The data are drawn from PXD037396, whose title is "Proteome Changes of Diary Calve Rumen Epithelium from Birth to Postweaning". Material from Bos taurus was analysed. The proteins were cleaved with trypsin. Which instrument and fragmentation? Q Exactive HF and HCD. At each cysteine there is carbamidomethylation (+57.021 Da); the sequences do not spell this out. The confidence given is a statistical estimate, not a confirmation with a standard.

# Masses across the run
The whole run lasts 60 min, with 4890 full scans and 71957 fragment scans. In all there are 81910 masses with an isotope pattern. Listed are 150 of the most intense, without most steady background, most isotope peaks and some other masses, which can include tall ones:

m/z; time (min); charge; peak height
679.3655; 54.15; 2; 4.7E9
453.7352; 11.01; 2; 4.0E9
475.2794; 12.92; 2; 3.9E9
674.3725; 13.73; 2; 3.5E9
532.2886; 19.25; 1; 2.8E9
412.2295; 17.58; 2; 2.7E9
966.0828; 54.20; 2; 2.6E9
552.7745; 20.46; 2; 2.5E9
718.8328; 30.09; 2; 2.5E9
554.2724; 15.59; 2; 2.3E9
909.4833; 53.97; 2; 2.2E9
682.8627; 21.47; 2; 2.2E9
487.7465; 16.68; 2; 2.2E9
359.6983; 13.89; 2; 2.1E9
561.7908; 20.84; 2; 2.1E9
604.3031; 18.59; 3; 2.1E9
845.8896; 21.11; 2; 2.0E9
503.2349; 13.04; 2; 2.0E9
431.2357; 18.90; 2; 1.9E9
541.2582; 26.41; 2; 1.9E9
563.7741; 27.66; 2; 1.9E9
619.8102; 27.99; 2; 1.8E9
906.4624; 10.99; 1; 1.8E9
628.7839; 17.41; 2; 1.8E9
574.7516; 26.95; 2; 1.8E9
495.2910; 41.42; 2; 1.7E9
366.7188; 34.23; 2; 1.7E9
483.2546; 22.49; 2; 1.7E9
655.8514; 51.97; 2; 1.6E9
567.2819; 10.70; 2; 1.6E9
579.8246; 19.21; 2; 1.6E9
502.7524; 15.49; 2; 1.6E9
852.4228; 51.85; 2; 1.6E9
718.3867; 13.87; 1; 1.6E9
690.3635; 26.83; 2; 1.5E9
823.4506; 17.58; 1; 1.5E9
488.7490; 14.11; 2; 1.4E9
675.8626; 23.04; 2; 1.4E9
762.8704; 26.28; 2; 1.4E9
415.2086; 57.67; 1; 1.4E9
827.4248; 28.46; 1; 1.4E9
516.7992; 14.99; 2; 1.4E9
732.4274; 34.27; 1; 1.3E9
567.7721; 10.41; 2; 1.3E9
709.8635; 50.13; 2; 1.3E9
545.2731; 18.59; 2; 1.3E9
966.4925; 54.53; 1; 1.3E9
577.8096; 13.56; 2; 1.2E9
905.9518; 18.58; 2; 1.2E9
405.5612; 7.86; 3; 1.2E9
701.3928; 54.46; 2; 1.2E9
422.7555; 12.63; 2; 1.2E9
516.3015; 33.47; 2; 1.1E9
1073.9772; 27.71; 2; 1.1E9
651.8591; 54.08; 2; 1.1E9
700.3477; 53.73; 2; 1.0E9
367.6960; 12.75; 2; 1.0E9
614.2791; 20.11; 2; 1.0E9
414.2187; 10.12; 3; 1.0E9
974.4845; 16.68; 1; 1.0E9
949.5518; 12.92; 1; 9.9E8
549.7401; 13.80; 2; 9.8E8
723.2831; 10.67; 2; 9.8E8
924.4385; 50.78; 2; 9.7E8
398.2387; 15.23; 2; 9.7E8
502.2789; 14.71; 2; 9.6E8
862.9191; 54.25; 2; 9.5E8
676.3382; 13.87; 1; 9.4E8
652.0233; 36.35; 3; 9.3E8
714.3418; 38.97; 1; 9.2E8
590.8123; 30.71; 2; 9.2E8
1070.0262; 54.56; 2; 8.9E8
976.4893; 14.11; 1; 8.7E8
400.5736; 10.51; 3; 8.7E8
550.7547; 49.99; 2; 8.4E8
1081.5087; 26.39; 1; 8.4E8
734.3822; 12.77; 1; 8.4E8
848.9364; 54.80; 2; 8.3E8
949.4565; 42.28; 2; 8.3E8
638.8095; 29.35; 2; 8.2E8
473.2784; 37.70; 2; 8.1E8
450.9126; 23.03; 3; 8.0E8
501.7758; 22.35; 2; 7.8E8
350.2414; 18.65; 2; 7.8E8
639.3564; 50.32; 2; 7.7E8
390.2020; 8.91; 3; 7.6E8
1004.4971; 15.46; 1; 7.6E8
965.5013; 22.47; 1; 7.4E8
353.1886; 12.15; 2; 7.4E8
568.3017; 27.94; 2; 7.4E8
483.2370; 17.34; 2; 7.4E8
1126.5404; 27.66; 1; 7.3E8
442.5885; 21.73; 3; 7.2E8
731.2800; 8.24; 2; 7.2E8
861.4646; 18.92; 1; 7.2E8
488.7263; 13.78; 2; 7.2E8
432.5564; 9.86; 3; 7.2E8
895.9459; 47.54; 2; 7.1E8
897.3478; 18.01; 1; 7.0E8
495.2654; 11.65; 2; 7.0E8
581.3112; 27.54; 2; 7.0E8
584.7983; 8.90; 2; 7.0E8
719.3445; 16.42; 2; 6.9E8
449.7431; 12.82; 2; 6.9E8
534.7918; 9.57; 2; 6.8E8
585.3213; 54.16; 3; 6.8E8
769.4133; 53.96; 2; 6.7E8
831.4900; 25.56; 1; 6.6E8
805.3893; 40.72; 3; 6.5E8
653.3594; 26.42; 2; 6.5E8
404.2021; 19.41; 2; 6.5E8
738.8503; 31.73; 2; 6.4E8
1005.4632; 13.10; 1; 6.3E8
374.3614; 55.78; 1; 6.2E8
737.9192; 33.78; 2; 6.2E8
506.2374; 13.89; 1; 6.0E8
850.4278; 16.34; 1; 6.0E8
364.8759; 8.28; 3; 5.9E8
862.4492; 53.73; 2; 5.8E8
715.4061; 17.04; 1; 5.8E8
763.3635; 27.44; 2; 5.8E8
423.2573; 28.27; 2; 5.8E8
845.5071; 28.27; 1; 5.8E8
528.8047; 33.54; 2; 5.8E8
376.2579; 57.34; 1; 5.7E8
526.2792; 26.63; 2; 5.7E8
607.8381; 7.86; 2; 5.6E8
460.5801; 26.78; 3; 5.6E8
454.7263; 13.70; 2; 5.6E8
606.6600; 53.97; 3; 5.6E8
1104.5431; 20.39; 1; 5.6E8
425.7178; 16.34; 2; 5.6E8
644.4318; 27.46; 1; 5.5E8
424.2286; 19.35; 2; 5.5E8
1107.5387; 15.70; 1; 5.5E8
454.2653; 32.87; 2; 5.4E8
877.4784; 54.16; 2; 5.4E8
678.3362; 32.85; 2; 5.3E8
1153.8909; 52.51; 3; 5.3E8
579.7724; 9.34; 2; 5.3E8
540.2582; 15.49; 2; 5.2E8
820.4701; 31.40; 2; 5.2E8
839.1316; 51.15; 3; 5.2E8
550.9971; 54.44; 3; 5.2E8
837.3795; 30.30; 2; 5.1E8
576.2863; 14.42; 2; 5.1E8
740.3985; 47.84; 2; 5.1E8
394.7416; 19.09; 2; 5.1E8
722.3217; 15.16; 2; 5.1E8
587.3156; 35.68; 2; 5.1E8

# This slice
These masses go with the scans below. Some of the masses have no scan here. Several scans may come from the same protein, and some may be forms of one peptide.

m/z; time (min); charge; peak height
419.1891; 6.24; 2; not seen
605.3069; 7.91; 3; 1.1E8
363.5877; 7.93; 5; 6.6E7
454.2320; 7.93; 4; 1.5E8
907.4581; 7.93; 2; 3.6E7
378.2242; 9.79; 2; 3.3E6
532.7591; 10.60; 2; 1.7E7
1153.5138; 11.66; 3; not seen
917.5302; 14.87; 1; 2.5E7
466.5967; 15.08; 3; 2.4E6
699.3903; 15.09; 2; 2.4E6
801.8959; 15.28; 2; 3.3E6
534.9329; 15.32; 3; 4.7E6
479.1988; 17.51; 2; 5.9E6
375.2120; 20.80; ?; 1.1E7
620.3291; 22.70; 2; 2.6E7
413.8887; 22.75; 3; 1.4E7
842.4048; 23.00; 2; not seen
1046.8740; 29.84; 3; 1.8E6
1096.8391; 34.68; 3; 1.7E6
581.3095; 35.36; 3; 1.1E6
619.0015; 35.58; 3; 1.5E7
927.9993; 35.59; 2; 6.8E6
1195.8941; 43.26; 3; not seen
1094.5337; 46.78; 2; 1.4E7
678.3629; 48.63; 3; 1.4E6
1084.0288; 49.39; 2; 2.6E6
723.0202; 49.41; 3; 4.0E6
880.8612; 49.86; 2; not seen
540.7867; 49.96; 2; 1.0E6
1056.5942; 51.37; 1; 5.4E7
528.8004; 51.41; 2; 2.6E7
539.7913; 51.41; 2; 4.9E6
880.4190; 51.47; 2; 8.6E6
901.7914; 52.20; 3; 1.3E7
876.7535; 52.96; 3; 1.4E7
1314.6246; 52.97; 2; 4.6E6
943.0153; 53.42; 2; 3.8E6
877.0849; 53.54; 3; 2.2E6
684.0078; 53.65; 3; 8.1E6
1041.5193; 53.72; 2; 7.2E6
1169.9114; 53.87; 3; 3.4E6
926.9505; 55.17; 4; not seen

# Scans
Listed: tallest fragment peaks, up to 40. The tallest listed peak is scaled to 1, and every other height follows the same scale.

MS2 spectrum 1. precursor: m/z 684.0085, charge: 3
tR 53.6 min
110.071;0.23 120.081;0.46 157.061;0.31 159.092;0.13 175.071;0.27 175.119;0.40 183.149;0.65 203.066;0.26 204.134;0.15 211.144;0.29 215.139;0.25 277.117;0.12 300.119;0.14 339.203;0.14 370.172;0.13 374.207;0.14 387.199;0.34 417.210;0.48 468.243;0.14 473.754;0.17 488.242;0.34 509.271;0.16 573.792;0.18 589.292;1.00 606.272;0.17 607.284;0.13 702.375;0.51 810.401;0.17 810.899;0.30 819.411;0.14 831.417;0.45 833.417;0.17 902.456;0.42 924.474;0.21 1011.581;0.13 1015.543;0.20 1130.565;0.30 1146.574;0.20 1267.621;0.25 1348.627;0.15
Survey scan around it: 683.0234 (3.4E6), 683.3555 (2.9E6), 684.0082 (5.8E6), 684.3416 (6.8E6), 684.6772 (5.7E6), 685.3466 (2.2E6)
Proposed sequence: SDPIQELHDLAEITTPDR [99%]
From: Endoplasmic reticulum resident protein 44 (ERP44, Q3T0L2)
Identified fragments:
589.292 y5
183.149 PI-CO internal
702.375 y6
831.417 y7
902.456 y8
175.119 y1
387.199 y3
488.242 y4
810.899 y14-NH3(2+)
1130.565 y10
211.144 PI internal
175.071 a2
203.066 b2
1267.621 y11
215.139 IT internal
110.071 imm H
924.474 y16(2+)
1015.543 y9
810.401 y14-H2O(2+)
1348.627 b12
468.243 PIQE internal
339.203 PIQ internal
819.411 y14(2+)
300.119 b3
370.172 y3-NH3

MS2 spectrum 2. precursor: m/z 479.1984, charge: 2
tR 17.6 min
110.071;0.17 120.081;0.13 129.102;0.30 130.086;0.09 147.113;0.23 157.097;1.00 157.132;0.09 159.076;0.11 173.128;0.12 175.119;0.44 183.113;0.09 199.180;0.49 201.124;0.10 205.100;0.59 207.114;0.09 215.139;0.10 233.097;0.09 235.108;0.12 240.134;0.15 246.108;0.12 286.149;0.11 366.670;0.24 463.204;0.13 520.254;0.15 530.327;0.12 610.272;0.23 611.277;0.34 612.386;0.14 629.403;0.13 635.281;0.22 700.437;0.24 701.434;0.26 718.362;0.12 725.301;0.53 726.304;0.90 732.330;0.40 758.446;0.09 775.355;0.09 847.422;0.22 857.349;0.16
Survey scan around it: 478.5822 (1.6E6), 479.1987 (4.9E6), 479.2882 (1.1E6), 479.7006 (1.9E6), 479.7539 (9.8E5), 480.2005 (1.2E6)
Proposed sequence: TMDFCQR [98%]
From: Cadherin-1 (CDH1, Q6R8F2)
Identified fragments:
205.100 a2
725.301 y5
175.119 y1
610.272 y4
120.081 imm F
463.204 y3
286.149 y2-NH3
233.097 b2

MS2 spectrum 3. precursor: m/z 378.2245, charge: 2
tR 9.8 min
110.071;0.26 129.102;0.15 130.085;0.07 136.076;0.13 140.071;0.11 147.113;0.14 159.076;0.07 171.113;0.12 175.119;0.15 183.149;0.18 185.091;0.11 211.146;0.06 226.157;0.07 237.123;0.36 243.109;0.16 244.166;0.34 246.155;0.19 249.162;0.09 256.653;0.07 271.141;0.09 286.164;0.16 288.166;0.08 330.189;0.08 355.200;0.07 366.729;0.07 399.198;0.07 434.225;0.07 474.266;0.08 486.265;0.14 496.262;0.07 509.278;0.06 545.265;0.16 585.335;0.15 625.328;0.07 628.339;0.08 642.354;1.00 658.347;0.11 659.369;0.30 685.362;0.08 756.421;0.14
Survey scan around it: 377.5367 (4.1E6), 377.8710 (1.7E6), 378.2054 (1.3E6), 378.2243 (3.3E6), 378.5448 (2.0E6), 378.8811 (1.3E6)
Proposed sequence: IGVNQPK [99%]
From: T-complex protein 1 subunit beta (CCT2, Q3ZBH0)
Identified fragments:
642.354 y6
244.166 y2
585.335 y5
129.102 y1-H2O
147.113 y1
486.265 y4
171.113 b2
271.141 GVN internal
226.157 y2-H2O
130.085 y1-NH3
399.198 GVNQ internal
625.328 y6-NH3
355.200 y3-NH3

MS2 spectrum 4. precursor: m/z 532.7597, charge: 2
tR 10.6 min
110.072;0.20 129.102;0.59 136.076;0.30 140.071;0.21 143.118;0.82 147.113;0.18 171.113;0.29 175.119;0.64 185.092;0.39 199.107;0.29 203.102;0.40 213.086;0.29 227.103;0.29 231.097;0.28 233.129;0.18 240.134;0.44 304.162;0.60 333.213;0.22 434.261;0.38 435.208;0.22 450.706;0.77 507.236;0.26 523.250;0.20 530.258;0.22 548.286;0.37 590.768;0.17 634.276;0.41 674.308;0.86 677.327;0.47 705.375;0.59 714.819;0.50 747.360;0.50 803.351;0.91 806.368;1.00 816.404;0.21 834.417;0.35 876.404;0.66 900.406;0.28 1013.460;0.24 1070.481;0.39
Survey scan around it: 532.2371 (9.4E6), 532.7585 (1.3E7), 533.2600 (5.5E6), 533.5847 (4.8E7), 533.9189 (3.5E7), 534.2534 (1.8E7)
Proposed sequence: ETEGDVTSVK [99%]
From: T-complex protein 1 subunit theta (CCT8, Q3ZCI9)
Identified fragments:
705.375 y7
129.102 y1-H2O
203.102 a2
434.261 y4
834.417 y8
213.086 b2-H2O
231.097 b2
333.213 y3
816.404 y8-H2O
147.113 y1
Further peaks fit a co-eluting peptide: YPEGSPEER, charge 2, m/z 532.23; its peaks: y1 175.119, y2 304.162, y4 530.258, y6 674.308, y7 803.351, y8 900.406

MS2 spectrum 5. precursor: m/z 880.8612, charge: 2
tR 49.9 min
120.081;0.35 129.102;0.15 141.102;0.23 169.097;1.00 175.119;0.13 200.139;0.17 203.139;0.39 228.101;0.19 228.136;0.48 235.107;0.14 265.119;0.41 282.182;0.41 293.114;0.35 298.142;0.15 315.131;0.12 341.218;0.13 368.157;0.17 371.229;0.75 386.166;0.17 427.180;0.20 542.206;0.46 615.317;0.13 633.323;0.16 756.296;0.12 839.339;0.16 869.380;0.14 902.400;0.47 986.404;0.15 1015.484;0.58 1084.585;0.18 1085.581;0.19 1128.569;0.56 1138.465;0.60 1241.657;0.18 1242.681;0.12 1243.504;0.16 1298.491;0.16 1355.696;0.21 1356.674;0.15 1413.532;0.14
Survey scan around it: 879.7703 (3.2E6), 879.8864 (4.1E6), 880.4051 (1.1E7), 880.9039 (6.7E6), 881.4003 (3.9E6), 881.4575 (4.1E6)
Proposed sequence: FSLDCPSCDMMELR [90%]
From: Cell division cycle and apoptosis regulator protein 1 (CCAR1, Q17R04)
Identified fragments:
1138.465 y9
120.081 imm F
1298.491 y10
235.107 b2
1413.532 y11
175.119 y1

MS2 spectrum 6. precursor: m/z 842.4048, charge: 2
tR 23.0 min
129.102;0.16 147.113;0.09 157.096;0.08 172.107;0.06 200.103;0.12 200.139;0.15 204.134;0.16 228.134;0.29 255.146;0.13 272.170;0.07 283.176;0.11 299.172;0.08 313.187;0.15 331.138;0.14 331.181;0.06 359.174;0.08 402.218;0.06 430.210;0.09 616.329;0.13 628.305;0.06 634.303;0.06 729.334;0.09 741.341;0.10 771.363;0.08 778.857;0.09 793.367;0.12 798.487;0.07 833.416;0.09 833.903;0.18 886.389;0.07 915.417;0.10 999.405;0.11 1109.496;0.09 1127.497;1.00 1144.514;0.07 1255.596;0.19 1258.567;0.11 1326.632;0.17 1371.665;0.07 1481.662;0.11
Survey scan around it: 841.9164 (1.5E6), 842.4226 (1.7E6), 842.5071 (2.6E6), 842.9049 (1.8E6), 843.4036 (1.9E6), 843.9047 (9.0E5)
Proposed sequence: unknown

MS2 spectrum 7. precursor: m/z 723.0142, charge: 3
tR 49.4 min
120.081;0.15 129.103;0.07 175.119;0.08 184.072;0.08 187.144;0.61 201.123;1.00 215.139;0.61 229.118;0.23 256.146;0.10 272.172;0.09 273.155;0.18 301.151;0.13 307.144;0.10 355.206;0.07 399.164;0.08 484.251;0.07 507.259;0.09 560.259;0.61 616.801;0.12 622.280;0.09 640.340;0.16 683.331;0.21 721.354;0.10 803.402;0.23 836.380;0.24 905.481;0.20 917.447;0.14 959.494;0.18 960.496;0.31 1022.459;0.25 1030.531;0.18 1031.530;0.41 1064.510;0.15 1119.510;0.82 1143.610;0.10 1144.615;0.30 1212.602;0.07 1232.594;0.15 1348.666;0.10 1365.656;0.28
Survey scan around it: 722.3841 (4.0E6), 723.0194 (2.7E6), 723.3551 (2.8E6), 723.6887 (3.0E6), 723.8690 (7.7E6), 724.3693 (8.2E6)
Proposed sequence: DITGTLSNPGFFNYGVEAHK [90%]
From: Ribosyldihydronicotinamide dehydrogenase [quinone] (NQO2, Q3SZT2)
Identified fragments:
201.123 a2
1365.656 y12
229.118 b2
803.402 y7
683.331 y12(2+)
640.340 y6
120.081 imm F
1232.594 b12-H2O
1064.510 y9
917.447 y8
129.103 y1-H2O
484.251 y4
355.206 y3
Further peaks fit a co-eluting peptide: TILPWDVDTVCK, charge 2, m/z 723.87; its peaks: b2 215.139, y2 307.144, y4 507.259, y6 721.354, y7 836.380, y8 1022.459, y9 1119.510

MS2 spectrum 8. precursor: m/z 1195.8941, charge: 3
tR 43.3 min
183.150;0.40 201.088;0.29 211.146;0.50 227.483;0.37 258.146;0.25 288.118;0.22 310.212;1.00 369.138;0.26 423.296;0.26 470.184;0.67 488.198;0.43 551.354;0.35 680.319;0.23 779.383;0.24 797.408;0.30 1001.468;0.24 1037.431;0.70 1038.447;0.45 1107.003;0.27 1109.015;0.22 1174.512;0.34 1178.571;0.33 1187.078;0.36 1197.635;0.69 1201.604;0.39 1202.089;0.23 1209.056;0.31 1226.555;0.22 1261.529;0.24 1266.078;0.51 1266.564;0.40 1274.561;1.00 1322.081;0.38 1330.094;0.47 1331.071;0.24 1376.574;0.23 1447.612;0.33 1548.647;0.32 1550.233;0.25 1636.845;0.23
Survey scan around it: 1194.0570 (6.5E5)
Proposed sequence: EAADTPIVIQPASATETTQLTADSHPSYHTDGFN [90%]
From: DnaJ homolog subfamily C member 5 (DNAJC5, Q29455)
Identified fragments:
1274.561 y24(2+)
310.212 PIV internal
1037.431 y9
470.184 b5-H2O
1266.078 y24-NH3(2+)
1330.094 y25-NH3(2+)
488.198 b5
551.354 PIVIQ internal
1174.512 y10
1447.612 y13
1548.647 y14
797.408 b8
201.088 b2
369.138 b4-H2O
423.296 PIVI internal
1261.529 y11
779.383 b8-H2O
1376.574 y12
680.319 b7-H2O
288.118 ADT internal

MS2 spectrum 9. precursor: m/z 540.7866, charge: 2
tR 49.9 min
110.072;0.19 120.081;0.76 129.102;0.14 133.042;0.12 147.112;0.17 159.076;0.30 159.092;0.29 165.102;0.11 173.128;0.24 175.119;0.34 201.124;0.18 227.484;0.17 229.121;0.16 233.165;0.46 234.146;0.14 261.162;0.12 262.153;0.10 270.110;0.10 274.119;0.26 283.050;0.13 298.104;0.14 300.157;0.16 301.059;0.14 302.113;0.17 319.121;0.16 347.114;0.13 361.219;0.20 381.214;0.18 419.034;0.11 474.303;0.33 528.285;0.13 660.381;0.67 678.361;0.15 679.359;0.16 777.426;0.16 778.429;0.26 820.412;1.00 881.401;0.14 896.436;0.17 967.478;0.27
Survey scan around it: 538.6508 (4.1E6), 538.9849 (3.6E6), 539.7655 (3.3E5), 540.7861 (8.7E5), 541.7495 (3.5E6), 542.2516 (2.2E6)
Proposed sequence: LFCWIVSR [99%]
From: Unconventional myosin-Id (MYO1D, Q17R14)
Identified fragments:
820.412 y6
120.081 imm F
660.381 y5
233.165 a2
175.119 y1
474.303 y4
159.092 imm W
967.478 y7
361.219 y3
319.121 CW-CO internal
347.114 CW internal
261.162 b2
133.042 imm C(cam)
262.153 y2

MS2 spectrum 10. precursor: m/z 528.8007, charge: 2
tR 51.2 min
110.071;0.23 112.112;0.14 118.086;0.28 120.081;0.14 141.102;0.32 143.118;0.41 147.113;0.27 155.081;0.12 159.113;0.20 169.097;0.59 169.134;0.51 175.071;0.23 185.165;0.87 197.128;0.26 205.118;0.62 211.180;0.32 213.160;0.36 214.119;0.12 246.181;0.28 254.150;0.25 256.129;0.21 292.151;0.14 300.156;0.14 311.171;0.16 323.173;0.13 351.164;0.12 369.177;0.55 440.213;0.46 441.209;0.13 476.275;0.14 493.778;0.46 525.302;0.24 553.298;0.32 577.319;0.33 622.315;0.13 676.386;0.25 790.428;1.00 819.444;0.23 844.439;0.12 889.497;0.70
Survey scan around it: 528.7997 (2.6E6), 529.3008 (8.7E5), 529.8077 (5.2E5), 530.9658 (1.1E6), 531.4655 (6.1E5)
Proposed sequence: VLPGVDALSSV [99%]
From: Phosphoglycerate kinase 1 (PGK1, Q3T0P6)
Identified fragments:
185.165 a2
205.118 y2
369.177 PGVD internal
440.213 PGVDA internal
213.160 b2
553.298 PGVDAL internal
118.086 y1
254.150 PGV internal
300.156 DAL internal
292.151 y3
476.275 y5
844.439 y9

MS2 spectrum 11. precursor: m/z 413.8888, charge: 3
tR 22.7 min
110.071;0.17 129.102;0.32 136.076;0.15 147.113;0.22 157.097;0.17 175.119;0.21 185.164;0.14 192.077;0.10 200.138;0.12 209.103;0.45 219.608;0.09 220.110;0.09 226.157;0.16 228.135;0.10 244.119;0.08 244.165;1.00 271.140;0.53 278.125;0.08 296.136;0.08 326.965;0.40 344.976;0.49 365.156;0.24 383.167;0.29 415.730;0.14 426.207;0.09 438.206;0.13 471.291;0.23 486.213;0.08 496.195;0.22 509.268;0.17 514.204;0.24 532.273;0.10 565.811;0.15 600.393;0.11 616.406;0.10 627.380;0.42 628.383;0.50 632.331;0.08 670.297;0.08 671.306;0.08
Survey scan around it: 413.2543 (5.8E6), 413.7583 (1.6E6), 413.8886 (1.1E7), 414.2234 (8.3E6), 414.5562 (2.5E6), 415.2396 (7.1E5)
Proposed sequence: AHSSMVGVNLPK [99%]
From: Phosphoglycerate kinase 1 (PGK1, Q3T0P6)
Identified fragments:
244.165 y2
271.140 GVN internal
209.103 b2
627.380 y6
129.102 y1-H2O
383.167 b4
514.204 b5
365.156 b4-H2O
471.291 y4
147.113 y1
496.195 b5-H2O
157.097 VG internal
110.071 imm H
226.157 y2-H2O
200.138 NL-CO internal
228.135 NL internal
296.136 b3
486.213 a5
670.297 b7
278.125 b3-H2O

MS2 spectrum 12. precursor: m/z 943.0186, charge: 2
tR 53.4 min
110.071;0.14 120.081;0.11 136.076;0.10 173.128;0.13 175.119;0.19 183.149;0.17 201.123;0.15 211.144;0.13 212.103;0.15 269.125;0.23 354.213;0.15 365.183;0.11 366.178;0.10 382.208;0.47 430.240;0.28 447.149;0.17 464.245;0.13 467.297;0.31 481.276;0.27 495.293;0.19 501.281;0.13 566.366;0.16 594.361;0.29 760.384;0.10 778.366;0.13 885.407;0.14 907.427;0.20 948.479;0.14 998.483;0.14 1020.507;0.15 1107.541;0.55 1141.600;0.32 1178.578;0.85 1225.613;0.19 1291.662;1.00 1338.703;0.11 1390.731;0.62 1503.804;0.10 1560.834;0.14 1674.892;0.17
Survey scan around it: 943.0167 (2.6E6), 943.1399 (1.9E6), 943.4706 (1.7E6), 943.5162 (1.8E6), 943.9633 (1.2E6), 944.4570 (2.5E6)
Proposed sequence: LPNGLVIASLENYAPASR [99%]
From: Cytochrome b-c1 complex subunit 2, mitochondrial (UQCRC2, P23004)
Identified fragments:
1291.662 y12
1178.578 y11
1390.731 y13
1107.541 y10
382.208 b4
467.297 a5
594.361 b6
430.240 y4
481.276 PNGLV internal
269.125 PNG internal
907.427 y8
495.293 b5
175.119 y1
183.149 a2
1674.892 y16
566.366 a6
201.123 SL internal
354.213 a4
1020.507 y9
212.103 PN internal
1560.834 y15
173.128 SL-CO internal
501.281 y5
211.144 b2
365.183 b4-NH3
1503.804 y14
136.076 imm Y

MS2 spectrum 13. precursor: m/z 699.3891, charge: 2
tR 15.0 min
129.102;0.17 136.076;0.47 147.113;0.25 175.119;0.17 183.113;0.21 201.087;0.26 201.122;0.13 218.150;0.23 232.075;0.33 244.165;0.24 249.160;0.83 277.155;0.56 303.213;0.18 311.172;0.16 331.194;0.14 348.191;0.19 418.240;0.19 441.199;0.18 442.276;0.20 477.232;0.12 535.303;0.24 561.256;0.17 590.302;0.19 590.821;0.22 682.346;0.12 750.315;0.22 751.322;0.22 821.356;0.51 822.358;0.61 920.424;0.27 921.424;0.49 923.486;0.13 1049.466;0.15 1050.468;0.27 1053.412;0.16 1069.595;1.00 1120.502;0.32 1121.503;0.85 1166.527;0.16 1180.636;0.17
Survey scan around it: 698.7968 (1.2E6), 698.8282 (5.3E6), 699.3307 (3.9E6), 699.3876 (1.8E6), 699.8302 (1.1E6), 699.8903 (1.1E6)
Proposed sequence: VTQPLDREQIAK [90%]
From: Cadherin-1 (CDH1, Q6R8F2)
Identified fragments:
1069.595 y9
147.113 y1
535.303 y9(2+)
218.150 y2
590.821 b10(2+)
183.113 b2-H2O
1180.636 b10
129.102 y1-H2O
311.172 b3-H2O
201.122 b2

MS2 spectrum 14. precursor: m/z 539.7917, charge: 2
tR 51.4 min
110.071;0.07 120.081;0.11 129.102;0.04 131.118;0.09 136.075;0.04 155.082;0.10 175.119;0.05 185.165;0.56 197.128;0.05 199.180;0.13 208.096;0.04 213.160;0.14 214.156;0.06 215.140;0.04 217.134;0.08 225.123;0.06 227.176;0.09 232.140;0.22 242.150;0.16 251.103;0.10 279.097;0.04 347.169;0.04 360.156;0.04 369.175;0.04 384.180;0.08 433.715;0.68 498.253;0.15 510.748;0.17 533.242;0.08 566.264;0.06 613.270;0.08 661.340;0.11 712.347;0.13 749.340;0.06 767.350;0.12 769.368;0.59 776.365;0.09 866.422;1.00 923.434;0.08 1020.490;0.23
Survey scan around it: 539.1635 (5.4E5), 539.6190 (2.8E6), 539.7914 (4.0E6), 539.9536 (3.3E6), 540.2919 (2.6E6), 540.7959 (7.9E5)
Proposed sequence: VLPGVDALSSV with a sodium ion in place of a proton (+21.982 Da) (unlocalised) [40%]
From: Phosphoglycerate kinase 1 (PGK1, Q3T0P6), if the peptide is right
Identified fragments:
866.422 y9
769.368 y8
185.165 a2
213.160 b2
712.347 y7
155.082 PG internal

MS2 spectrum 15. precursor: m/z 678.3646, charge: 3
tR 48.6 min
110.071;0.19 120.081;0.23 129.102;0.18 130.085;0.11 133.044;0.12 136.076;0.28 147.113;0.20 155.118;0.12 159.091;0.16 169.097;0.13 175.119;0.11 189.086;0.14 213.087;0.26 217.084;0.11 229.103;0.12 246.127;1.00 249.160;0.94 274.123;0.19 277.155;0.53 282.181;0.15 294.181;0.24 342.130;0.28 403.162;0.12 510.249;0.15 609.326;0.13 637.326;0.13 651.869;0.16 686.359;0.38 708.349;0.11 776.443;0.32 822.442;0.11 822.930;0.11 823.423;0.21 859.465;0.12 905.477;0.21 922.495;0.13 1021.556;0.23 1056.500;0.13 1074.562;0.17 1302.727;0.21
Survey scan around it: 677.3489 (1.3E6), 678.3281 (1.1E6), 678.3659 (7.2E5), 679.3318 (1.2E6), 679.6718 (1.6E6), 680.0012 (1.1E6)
Proposed sequence: YILPDEPAIVVHPNWAAK [90%]
From: Cell division cycle and apoptosis regulator protein 1 (CCAR1, Q17R04)
Identified fragments:
249.160 a2
277.155 b2
686.359 y6
342.130 PDE internal
136.076 imm Y
213.087 PD internal
1021.556 y9
823.423 y7
1302.727 y12
905.477 y8-NH3
147.113 y1
110.071 imm H
129.102 y1-H2O
159.091 imm W
651.869 y12(2+)
282.181 PAI internal
169.097 PA internal
922.495 y8
130.085 y1-NH3
822.442 y15(2+)

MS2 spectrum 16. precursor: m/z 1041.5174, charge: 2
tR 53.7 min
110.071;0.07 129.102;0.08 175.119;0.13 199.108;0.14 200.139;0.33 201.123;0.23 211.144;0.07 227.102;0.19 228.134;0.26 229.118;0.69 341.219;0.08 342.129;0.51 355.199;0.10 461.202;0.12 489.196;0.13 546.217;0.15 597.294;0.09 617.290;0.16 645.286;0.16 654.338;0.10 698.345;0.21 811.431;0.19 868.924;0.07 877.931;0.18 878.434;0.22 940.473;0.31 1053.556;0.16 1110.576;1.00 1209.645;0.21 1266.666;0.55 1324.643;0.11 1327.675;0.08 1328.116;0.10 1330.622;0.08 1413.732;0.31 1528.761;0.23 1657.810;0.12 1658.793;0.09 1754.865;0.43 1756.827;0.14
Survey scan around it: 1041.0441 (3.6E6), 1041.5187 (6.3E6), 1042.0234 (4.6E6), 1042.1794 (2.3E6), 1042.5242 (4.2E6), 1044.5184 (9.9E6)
Proposed sequence: VEVPEDFGVGLEITSYTAR [99%]
From: Cadherin-1 (CDH1, Q6R8F2)
Identified fragments:
1110.576 y10
229.118 b2
1266.666 y12
342.129 PED internal
1754.865 y16
1413.732 y13
940.473 y8
1528.761 y14
201.123 a2
878.434 y16(2+) isotope
698.345 y6
1209.645 y11
811.431 y7
227.102 PE internal
877.931 y16(2+)
645.286 PEDFGV internal
1053.556 y9
546.217 PEDFG internal
199.108 PE-CO internal
175.119 y1
489.196 PEDF internal
1657.810 y15
597.294 y5
868.924 y16-H2O(2+)

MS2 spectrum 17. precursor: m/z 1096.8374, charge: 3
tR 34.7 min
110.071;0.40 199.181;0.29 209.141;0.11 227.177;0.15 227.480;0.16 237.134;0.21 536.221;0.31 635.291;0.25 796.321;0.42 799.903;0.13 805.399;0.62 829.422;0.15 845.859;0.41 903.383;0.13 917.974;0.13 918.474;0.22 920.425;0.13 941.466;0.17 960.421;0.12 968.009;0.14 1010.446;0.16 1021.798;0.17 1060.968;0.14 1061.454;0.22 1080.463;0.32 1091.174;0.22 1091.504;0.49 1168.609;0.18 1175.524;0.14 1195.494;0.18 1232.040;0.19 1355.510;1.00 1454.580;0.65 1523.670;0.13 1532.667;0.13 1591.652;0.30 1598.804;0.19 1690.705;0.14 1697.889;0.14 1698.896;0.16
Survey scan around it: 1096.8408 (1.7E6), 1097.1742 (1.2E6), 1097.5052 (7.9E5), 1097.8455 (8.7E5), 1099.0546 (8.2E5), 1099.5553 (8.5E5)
Proposed sequence: LIDNQNKDQVTTLDVHVCDCDGIVSNCR [99%]
From: Cadherin-1 (CDH1, Q6R8F2)
Identified fragments:
1355.510 y11
1454.580 y12
805.399 y7
1091.504 p-NH3(3+) isotope
796.321 y13(2+)
845.859 y14(2+)
110.071 imm H
1080.463 y9
536.221 y4
1591.652 y13
199.181 a2
635.291 y5
918.474 b16(2+) isotope
1091.174 p-NH3(3+)
237.134 VH internal
1598.804 b14
1232.040 y21(2+)
1168.609 b10
1195.494 y10
941.466 b8
1698.896 b15 isotope
1010.446 y17(2+)
227.177 b2
1060.968 y18(2+)
1690.705 y14
1697.889 b15
920.425 y8
903.383 y15(2+)
917.974 b16(2+)
799.903 b14(2+)
209.141 VH-CO internal

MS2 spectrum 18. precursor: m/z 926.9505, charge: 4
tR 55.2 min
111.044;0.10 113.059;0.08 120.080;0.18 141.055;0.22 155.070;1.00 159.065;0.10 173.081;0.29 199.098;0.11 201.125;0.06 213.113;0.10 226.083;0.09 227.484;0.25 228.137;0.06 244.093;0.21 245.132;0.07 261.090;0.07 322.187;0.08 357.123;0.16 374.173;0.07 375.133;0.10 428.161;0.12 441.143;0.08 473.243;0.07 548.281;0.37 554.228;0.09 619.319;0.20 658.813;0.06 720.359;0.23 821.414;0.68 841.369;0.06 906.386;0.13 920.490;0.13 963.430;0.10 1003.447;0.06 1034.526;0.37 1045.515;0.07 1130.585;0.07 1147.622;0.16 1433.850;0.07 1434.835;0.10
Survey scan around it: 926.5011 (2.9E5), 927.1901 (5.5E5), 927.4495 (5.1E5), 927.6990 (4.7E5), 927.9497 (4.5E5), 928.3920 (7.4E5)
Proposed sequence: ENMAYTVECLRDDVDILMEFLLNVTTAPEFR [90%]
From: Cytochrome b-c1 complex subunit 2, mitochondrial (UQCRC2, P23004)
Identified fragments:
821.414 y7
1034.526 y9
548.281 y4
244.093 b2
619.319 y5
120.080 imm F
357.123 b3-H2O
906.386 b15(2+)
920.490 y8
428.161 b4-H2O
375.133 b3
226.083 b2-H2O
322.187 y2
261.090 ME internal
245.132 LM internal
473.243 DILM internal
1130.585 y10-NH3
374.173 LME internal
201.125 TV internal

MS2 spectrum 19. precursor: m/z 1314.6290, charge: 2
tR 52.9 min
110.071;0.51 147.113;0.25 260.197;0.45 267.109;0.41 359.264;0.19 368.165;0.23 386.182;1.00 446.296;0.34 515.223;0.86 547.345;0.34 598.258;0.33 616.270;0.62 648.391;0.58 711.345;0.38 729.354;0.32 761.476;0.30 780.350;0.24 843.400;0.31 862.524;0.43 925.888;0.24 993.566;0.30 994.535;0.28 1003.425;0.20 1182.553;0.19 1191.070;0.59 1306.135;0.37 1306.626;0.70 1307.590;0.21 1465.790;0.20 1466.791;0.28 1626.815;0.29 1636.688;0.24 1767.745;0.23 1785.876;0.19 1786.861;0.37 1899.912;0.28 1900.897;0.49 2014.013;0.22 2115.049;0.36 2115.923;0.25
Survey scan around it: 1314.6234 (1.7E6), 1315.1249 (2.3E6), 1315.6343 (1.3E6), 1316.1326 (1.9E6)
Proposed sequence: TFHETLNCCGSNTLMTLTTSVLK [99%]
From: CD81 antigen (CD81, Q3ZCD0)
Identified fragments:
386.182 b3
515.223 b4
616.270 b5
648.391 y6
110.071 imm H
260.197 y2
862.524 y8
267.109 HE internal
711.345 b6-H2O
446.296 y4
547.345 y5
598.258 b5-H2O
729.354 b6
843.400 b7
761.476 y7
993.566 y9
1899.912 y17
1466.791 y14 isotope
147.113 y1
1003.425 b8
1465.790 y14
359.264 y3

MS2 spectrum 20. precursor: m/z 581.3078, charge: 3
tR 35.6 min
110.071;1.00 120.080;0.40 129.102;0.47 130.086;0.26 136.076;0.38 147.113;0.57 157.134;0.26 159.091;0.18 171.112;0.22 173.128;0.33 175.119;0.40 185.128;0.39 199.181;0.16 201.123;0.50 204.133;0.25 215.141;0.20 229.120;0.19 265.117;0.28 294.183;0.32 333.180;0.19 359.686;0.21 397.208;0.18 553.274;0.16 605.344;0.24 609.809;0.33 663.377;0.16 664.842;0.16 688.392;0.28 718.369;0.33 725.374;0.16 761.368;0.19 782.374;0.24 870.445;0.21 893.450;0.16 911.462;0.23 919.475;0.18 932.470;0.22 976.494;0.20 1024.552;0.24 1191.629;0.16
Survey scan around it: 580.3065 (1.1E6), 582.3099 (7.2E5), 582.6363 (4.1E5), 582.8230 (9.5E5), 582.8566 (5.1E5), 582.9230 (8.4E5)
Proposed sequence: LGSGVHSSSVLHGMVFK [99%]
From: T-complex protein 1 subunit theta (CCT8, Q3ZCI9)
Identified fragments:
110.071 imm H
147.113 y1
129.102 y1-H2O
120.080 imm F
718.369 y6
609.809 b13(2+)
294.183 y2
130.086 y1-NH3
1024.552 b11
911.462 b10
171.112 b2
359.686 y6(2+)
664.842 y12(2+)
893.450 b10-H2O
1191.629 y11

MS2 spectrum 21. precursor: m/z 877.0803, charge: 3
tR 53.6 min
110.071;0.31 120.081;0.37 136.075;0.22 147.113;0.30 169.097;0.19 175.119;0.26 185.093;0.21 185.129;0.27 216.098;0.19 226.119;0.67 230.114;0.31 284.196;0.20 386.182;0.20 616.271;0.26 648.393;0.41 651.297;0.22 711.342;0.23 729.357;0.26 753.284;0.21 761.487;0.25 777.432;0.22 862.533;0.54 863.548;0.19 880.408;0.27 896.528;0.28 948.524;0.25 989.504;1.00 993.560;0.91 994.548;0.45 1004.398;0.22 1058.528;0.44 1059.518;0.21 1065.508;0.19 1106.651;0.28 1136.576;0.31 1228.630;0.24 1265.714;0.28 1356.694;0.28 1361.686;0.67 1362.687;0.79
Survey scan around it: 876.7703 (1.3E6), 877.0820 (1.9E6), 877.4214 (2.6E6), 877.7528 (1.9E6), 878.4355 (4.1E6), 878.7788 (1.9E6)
Against scan 19, this peptide measures about 0.98 Da heavier. The peaks in common include that scan's b3, b5, b6, y1, y6, y7, y8 and y9. Moved by the same mass: that scan's b8 to 1004.398.
Proposed sequence: TFHETLN[Deamidated]CCGSNTLMTLTTSVLK [50%] / TFHETLNCCGSN[Deamidated]TLMTLTTSVLK [30%]
From: CD81 antigen (CD81, Q3ZCD0)
Identified fragments for the leading candidate:
993.560 y9
862.533 y8
648.393 y6
120.081 imm F
110.071 imm H
147.113 y1
1106.651 y10
616.271 b5
729.357 b6
761.487 y7
711.342 b6-H2O
1004.398 b8
753.284 b13-H2O(2+)
386.182 b3

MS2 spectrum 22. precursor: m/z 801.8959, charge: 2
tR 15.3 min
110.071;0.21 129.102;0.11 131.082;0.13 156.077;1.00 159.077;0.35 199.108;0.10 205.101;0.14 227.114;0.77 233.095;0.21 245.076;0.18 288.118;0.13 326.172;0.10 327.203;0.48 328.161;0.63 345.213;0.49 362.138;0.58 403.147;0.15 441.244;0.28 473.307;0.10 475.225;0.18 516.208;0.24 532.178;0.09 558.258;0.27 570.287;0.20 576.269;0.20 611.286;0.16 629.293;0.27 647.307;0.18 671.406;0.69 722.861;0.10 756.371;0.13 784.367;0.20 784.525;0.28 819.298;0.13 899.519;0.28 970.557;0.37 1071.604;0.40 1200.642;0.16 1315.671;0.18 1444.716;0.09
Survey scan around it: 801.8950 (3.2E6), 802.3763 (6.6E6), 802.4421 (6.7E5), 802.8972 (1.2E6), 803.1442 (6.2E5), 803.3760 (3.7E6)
Proposed sequence: SAEDETADLPTKPTK [99%]
From: PEST proteolytic signal-containing nuclear protein (PCNP, Q32PF3)
Identified fragments:
671.406 y6
345.213 y3
327.203 y3-H2O
1071.604 y10
970.557 y9
159.077 b2
899.519 y8
1315.671 y12
1200.642 y11
403.147 b4
131.082 a2
288.118 b3
819.298 b8
129.102 y1-H2O
473.307 y4
722.861 y13(2+)
326.172 DLP internal
1444.716 y13

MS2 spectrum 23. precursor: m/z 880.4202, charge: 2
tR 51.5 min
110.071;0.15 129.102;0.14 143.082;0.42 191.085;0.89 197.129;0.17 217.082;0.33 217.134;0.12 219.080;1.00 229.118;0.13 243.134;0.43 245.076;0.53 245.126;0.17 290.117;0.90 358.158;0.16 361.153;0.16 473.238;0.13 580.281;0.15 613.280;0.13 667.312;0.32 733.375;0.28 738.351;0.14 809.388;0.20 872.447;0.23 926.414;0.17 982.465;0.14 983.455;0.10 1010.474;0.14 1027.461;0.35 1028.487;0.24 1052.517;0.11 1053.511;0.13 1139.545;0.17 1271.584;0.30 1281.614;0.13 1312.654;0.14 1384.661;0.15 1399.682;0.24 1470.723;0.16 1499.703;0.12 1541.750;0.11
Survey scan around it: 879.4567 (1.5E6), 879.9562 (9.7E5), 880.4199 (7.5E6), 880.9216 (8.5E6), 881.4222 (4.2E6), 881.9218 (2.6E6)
Proposed sequence: SMAASGNLGHTPFIDEL [99%]
From: Cytochrome b-c1 complex subunit 2, mitochondrial (UQCRC2, P23004)
Identified fragments:
219.080 b2
290.117 b3
191.085 a2
245.076 DE internal
243.134 y2-H2O
143.082 AA internal
1027.461 b11
217.082 DE-CO internal
1271.584 b13
733.375 y6
1399.682 y13
926.414 b10
361.153 b4
358.158 y3-H2O
1470.723 y14
110.071 imm H
1384.661 b14
1312.654 y12
229.118 ID internal
473.238 PFID internal
1499.703 b15
1541.750 y15

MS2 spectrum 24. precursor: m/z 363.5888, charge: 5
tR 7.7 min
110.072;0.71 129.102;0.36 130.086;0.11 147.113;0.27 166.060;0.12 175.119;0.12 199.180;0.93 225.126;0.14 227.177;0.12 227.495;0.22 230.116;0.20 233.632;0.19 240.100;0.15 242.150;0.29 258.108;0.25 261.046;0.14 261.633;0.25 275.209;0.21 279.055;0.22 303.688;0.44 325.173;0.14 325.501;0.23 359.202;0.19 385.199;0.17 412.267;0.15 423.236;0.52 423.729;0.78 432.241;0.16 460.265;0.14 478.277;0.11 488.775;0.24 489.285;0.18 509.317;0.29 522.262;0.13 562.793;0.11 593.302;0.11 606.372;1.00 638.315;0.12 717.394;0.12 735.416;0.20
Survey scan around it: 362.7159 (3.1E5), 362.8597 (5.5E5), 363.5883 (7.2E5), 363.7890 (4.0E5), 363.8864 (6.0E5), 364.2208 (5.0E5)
Proposed sequence: RPMHAPPGHDQDSLKK [90%]
From: Golgi-associated PDZ and coiled-coil motif-containing protein (GOPC, A0AAA9SHT3)
Identified fragments:
110.072 imm H
129.102 y1-H2O
147.113 y1
261.633 b4(2+)
275.209 y2
385.199 b3
522.262 b4
638.315 y12-NH3(2+)
130.086 y1-NH3
593.302 b5
562.793 y10(2+)

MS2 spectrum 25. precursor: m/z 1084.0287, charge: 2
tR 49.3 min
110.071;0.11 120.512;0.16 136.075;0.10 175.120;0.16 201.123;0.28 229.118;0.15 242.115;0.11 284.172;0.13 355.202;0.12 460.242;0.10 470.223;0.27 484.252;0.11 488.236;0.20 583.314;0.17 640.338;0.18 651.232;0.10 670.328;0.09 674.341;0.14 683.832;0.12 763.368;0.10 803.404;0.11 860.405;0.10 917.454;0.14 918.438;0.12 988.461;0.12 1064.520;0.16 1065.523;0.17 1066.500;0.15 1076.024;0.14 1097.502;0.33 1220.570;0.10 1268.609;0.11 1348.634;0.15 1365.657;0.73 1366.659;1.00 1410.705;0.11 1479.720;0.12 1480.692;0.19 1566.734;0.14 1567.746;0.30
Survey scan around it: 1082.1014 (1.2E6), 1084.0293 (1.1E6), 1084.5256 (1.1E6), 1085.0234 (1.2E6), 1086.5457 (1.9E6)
The same neutral mass as scan 7, at another charge and at about the same time. Shared peaks include that scan's b2, y4, y6, y7, y8, y9 and y12.
Proposed sequence: DITGTLSNPGFFNYGVEAHK [99%]
From: Ribosyldihydronicotinamide dehydrogenase [quinone] (NQO2, Q3SZT2)
Identified fragments:
1366.659 y12 isotope
1365.657 y12
201.123 a2
470.223 b5-H2O
488.236 b5
640.338 y6
583.314 y5
1065.523 y9 isotope
1064.520 y9
1348.634 y12-NH3
229.118 b2
917.454 y8
1566.734 y14
284.172 y2
1479.720 y13
1268.609 y11
110.071 imm H
803.404 y7
484.252 y4
460.242 a5
136.075 imm Y

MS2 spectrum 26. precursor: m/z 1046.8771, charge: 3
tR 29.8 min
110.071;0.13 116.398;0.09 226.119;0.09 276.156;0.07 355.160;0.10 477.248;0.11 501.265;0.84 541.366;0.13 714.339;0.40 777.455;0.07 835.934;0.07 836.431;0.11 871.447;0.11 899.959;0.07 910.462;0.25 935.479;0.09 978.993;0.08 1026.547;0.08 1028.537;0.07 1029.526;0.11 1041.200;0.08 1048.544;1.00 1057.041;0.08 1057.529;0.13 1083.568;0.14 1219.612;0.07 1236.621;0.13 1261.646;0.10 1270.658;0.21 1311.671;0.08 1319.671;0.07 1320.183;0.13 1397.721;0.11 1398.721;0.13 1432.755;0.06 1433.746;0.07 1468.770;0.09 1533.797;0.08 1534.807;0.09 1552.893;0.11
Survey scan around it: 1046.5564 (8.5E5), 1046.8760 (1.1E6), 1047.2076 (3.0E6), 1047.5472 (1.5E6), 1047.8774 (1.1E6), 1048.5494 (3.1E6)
Proposed sequence: VVDREDPVPAASPVTHAGASVGPVETVPQEK [99%]
From: Protein 4.1 (EPB41L2, A0A3Q1LWK1)
Identified fragments:
1048.544 b22-NH3(2+)
501.265 y4
714.339 b6
910.462 b8
1270.658 y26(2+)
1083.568 y10
1320.183 b27(2+) isotope
1398.721 y14 isotope
110.071 imm H
1236.621 b12
1057.529 y22-H2O(2+)
871.447 b17(2+)
1397.721 y14
836.431 b16(2+) isotope
355.160 PQE internal
1261.646 b26-NH3(2+)
1534.807 b15 isotope
226.119 PQ internal
935.479 b19(2+)
1468.770 y15
978.993 b20(2+)
1041.200 p-NH3(3+)
1533.797 b15
1026.547 y9
1057.041 b22(2+)
899.959 b18(2+)
276.156 y2
1319.671 b27(2+)
1028.537 b21(2+)
835.934 b16(2+)
1219.612 b25(2+)
1432.755 b14

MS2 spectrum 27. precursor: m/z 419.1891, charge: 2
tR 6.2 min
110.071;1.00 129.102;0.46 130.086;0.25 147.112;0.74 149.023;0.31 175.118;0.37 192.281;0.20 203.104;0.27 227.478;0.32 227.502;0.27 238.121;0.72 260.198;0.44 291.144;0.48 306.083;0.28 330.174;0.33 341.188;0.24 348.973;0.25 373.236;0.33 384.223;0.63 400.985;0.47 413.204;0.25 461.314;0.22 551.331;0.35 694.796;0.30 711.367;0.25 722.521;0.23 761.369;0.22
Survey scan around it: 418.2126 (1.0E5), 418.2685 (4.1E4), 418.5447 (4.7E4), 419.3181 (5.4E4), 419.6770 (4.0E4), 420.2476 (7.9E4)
Proposed sequence: no peptide assigned

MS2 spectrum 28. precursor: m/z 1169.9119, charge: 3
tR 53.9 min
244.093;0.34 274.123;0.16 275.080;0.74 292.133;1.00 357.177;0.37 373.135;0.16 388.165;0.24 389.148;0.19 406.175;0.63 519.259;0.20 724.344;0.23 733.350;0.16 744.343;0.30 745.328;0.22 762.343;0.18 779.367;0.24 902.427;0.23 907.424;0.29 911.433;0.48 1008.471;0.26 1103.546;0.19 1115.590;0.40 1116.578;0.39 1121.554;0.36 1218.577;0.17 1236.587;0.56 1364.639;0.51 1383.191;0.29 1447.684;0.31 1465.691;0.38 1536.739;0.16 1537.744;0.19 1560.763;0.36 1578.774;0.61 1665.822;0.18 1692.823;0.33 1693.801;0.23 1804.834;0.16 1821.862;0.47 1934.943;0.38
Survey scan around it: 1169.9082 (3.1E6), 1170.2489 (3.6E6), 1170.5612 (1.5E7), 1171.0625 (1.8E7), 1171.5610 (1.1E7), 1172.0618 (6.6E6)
Proposed sequence: FSQMLHPIFEEASNVIKEEYPNANQVVFAR [60%]
From: Endoplasmic reticulum resident protein 44 (ERP44, Q3T0L2), if the peptide is right
Identified fragments:
1236.587 b21-H2O(2+)
1115.590 y10
744.343 b6
1537.744 y13 isotope
1536.739 y13
Further peaks fit a co-eluting peptide: EENVGLHQTLDQTLNELNCI, charge 2, m/z 1170.56; its peaks: y2 292.133, b3 373.135, y3 406.175, y4 519.259, y6 762.343, b7 779.367, b8 907.424, b9 1008.471, b10 1121.554, b12 1364.639, b13 1465.691, b14 1578.774, b15 1692.823, b16 1821.862, b17 1934.943

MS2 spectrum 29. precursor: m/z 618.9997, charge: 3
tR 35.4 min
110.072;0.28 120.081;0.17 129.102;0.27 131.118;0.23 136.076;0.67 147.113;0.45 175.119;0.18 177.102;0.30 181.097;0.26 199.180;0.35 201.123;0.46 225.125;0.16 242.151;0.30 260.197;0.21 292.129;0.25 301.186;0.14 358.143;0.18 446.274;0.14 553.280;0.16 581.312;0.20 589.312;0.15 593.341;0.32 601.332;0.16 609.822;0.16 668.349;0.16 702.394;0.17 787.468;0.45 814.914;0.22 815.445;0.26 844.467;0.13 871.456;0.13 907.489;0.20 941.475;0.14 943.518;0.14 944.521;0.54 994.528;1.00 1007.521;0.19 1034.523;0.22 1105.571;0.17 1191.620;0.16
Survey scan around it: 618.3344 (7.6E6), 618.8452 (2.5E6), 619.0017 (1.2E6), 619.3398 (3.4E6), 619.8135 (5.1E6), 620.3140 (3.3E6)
Proposed sequence: ILGSGVHSSSVLHGMVFK [90%]
From: T-complex protein 1 subunit theta (CCT8, Q3ZCI9)
Identified fragments:
147.113 y1
199.180 a2
110.072 imm H
129.102 y1-H2O
814.914 y16(2+)
581.312 y5
120.081 imm F
1191.620 y11
871.456 y17(2+)

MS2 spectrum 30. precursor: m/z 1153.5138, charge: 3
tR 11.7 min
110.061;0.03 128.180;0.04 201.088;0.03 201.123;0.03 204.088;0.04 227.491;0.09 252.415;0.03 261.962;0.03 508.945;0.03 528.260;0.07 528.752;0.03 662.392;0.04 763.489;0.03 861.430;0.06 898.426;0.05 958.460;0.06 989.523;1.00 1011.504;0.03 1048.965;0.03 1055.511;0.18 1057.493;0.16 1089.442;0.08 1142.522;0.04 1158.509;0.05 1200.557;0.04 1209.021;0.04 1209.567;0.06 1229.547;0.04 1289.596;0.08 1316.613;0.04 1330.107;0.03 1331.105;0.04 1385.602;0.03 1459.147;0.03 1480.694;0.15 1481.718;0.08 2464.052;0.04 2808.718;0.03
Proposed sequence: EVAENQQNQTSDPEEEKGSQSSPPAESQSSPR selected as M+1 [85%]
From: Protein 4.1 (EPB41L2, A0A3Q1LWK1)
Identified fragments:
1055.511 y10
1057.493 y20(2+)
528.260 y10(2+)
958.460 y9
1158.509 b21(2+)
1142.522 b10
1209.021 y23(2+)
1229.547 b11
1330.107 y25(2+)
201.123 a2
1385.602 y26-NH3(2+)
1048.965 y20-NH3(2+)

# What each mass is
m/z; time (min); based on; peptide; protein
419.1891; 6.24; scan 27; unknown; -
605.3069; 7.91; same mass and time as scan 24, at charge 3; RPMHAPPGHDQDSLKK; GOPC
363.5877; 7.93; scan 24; RPMHAPPGHDQDSLKK; GOPC
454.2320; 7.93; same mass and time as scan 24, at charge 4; RPMHAPPGHDQDSLKK; GOPC
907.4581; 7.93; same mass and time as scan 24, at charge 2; RPMHAPPGHDQDSLKK; GOPC
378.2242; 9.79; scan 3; IGVNQPK; CCT2
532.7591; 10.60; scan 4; ETEGDVTSVK; CCT8
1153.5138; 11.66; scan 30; EVAENQQNQTSDPEEEKGSQSSPPAESQSSPR selected as M+1; EPB41L2
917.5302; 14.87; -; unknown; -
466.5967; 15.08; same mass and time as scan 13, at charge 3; VTQPLDREQIAK; CDH1
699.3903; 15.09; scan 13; VTQPLDREQIAK; CDH1
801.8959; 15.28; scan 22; SAEDETADLPTKPTK; PCNP
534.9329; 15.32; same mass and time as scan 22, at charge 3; SAEDETADLPTKPTK; PCNP
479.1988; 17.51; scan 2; TMDFCQR; CDH1
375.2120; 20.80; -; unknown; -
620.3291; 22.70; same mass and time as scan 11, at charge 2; AHSSMVGVNLPK; PGK1
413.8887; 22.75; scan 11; AHSSMVGVNLPK; PGK1
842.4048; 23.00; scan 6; unknown; -
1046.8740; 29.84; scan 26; VVDREDPVPAASPVTHAGASVGPVETVPQEK; EPB41L2
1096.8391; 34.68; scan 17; LIDNQNKDQVTTLDVHVCDCDGIVSNCR; CDH1
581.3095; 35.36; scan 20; LGSGVHSSSVLHGMVFK; CCT8
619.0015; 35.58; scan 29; ILGSGVHSSSVLHGMVFK; CCT8
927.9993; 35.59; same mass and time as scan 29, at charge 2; ILGSGVHSSSVLHGMVFK; CCT8
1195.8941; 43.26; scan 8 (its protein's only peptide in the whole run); EAADTPIVIQPASATETTQLTADSHPSYHTDGFN; DNAJC5 (rests on one peptide)
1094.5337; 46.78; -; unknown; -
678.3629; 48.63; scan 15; YILPDEPAIVVHPNWAAK; CCAR1
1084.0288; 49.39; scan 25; DITGTLSNPGFFNYGVEAHK; NQO2
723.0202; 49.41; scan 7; DITGTLSNPGFFNYGVEAHK; NQO2
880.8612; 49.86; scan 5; FSLDCPSCDMMELR; CCAR1
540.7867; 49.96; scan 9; LFCWIVSR; MYO1D
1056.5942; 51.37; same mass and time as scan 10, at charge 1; VLPGVDALSSV; PGK1
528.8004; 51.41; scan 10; VLPGVDALSSV; PGK1
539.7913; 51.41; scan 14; VLPGVDALSSV plus a sodium ion in place of a proton (+21.982 Da), site not determined (only a guess); PGK1, if the peptide is right
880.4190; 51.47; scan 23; SMAASGNLGHTPFIDEL; UQCRC2
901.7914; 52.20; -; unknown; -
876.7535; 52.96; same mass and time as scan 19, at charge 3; TFHETLNCCGSNTLMTLTTSVLK; CD81
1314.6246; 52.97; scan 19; TFHETLNCCGSNTLMTLTTSVLK; CD81
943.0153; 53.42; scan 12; LPNGLVIASLENYAPASR; UQCRC2
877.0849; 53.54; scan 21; TFHETLN[Deamidated]CCGSNTLMTLTTSVLK (site uncertain); CD81
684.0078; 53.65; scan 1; SDPIQELHDLAEITTPDR; ERP44
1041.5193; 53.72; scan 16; VEVPEDFGVGLEITSYTAR; CDH1
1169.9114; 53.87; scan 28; FSQMLHPIFEEASNVIKEEYPNANQVVFAR (uncertain); ERP44, if the peptide is right
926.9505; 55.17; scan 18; ENMAYTVECLRDDVDILMEFLLNVTTAPEFR; UQCRC2

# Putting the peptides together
- Scans 2, 13, 16 and 17: 4 peptides of Cadherin-1 (CDH1, Q6R8F2). These scans cover residues 216-227, 493-511, 599-605 and 669-696 of its 882 residues.
- Scans 4, 20 and 29: 3 peptides of T-complex protein 1 subunit theta (CCT8, Q3ZCI9). These scans cover residues 207-224 and 226-235 of its 548 residues.
- Scans 5 and 15: 2 peptides of Cell division cycle and apoptosis regulator protein 1 (CCAR1, Q17R04). These scans cover residues 369-382 and 721-738 of its 1149 residues.
- Scans 10 and 11: 2 peptides of Phosphoglycerate kinase 1 (PGK1, Q3T0P6). These scans cover residues 172-183 and 407-417 of its 417 residues. Scan 14 may belong here too.
- Scans 12, 18 and 23: 3 peptides of Cytochrome b-c1 complex subunit 2, mitochondrial (UQCRC2, P23004). These scans cover residues 43-60, 117-147 and 437-453 of its 453 residues.
- Scans 26 and 30: 2 peptides of Protein 4.1 (EPB41L2, A0A3Q1LWK1). These scans cover residues 29-60 and 829-859 of its 1046 residues.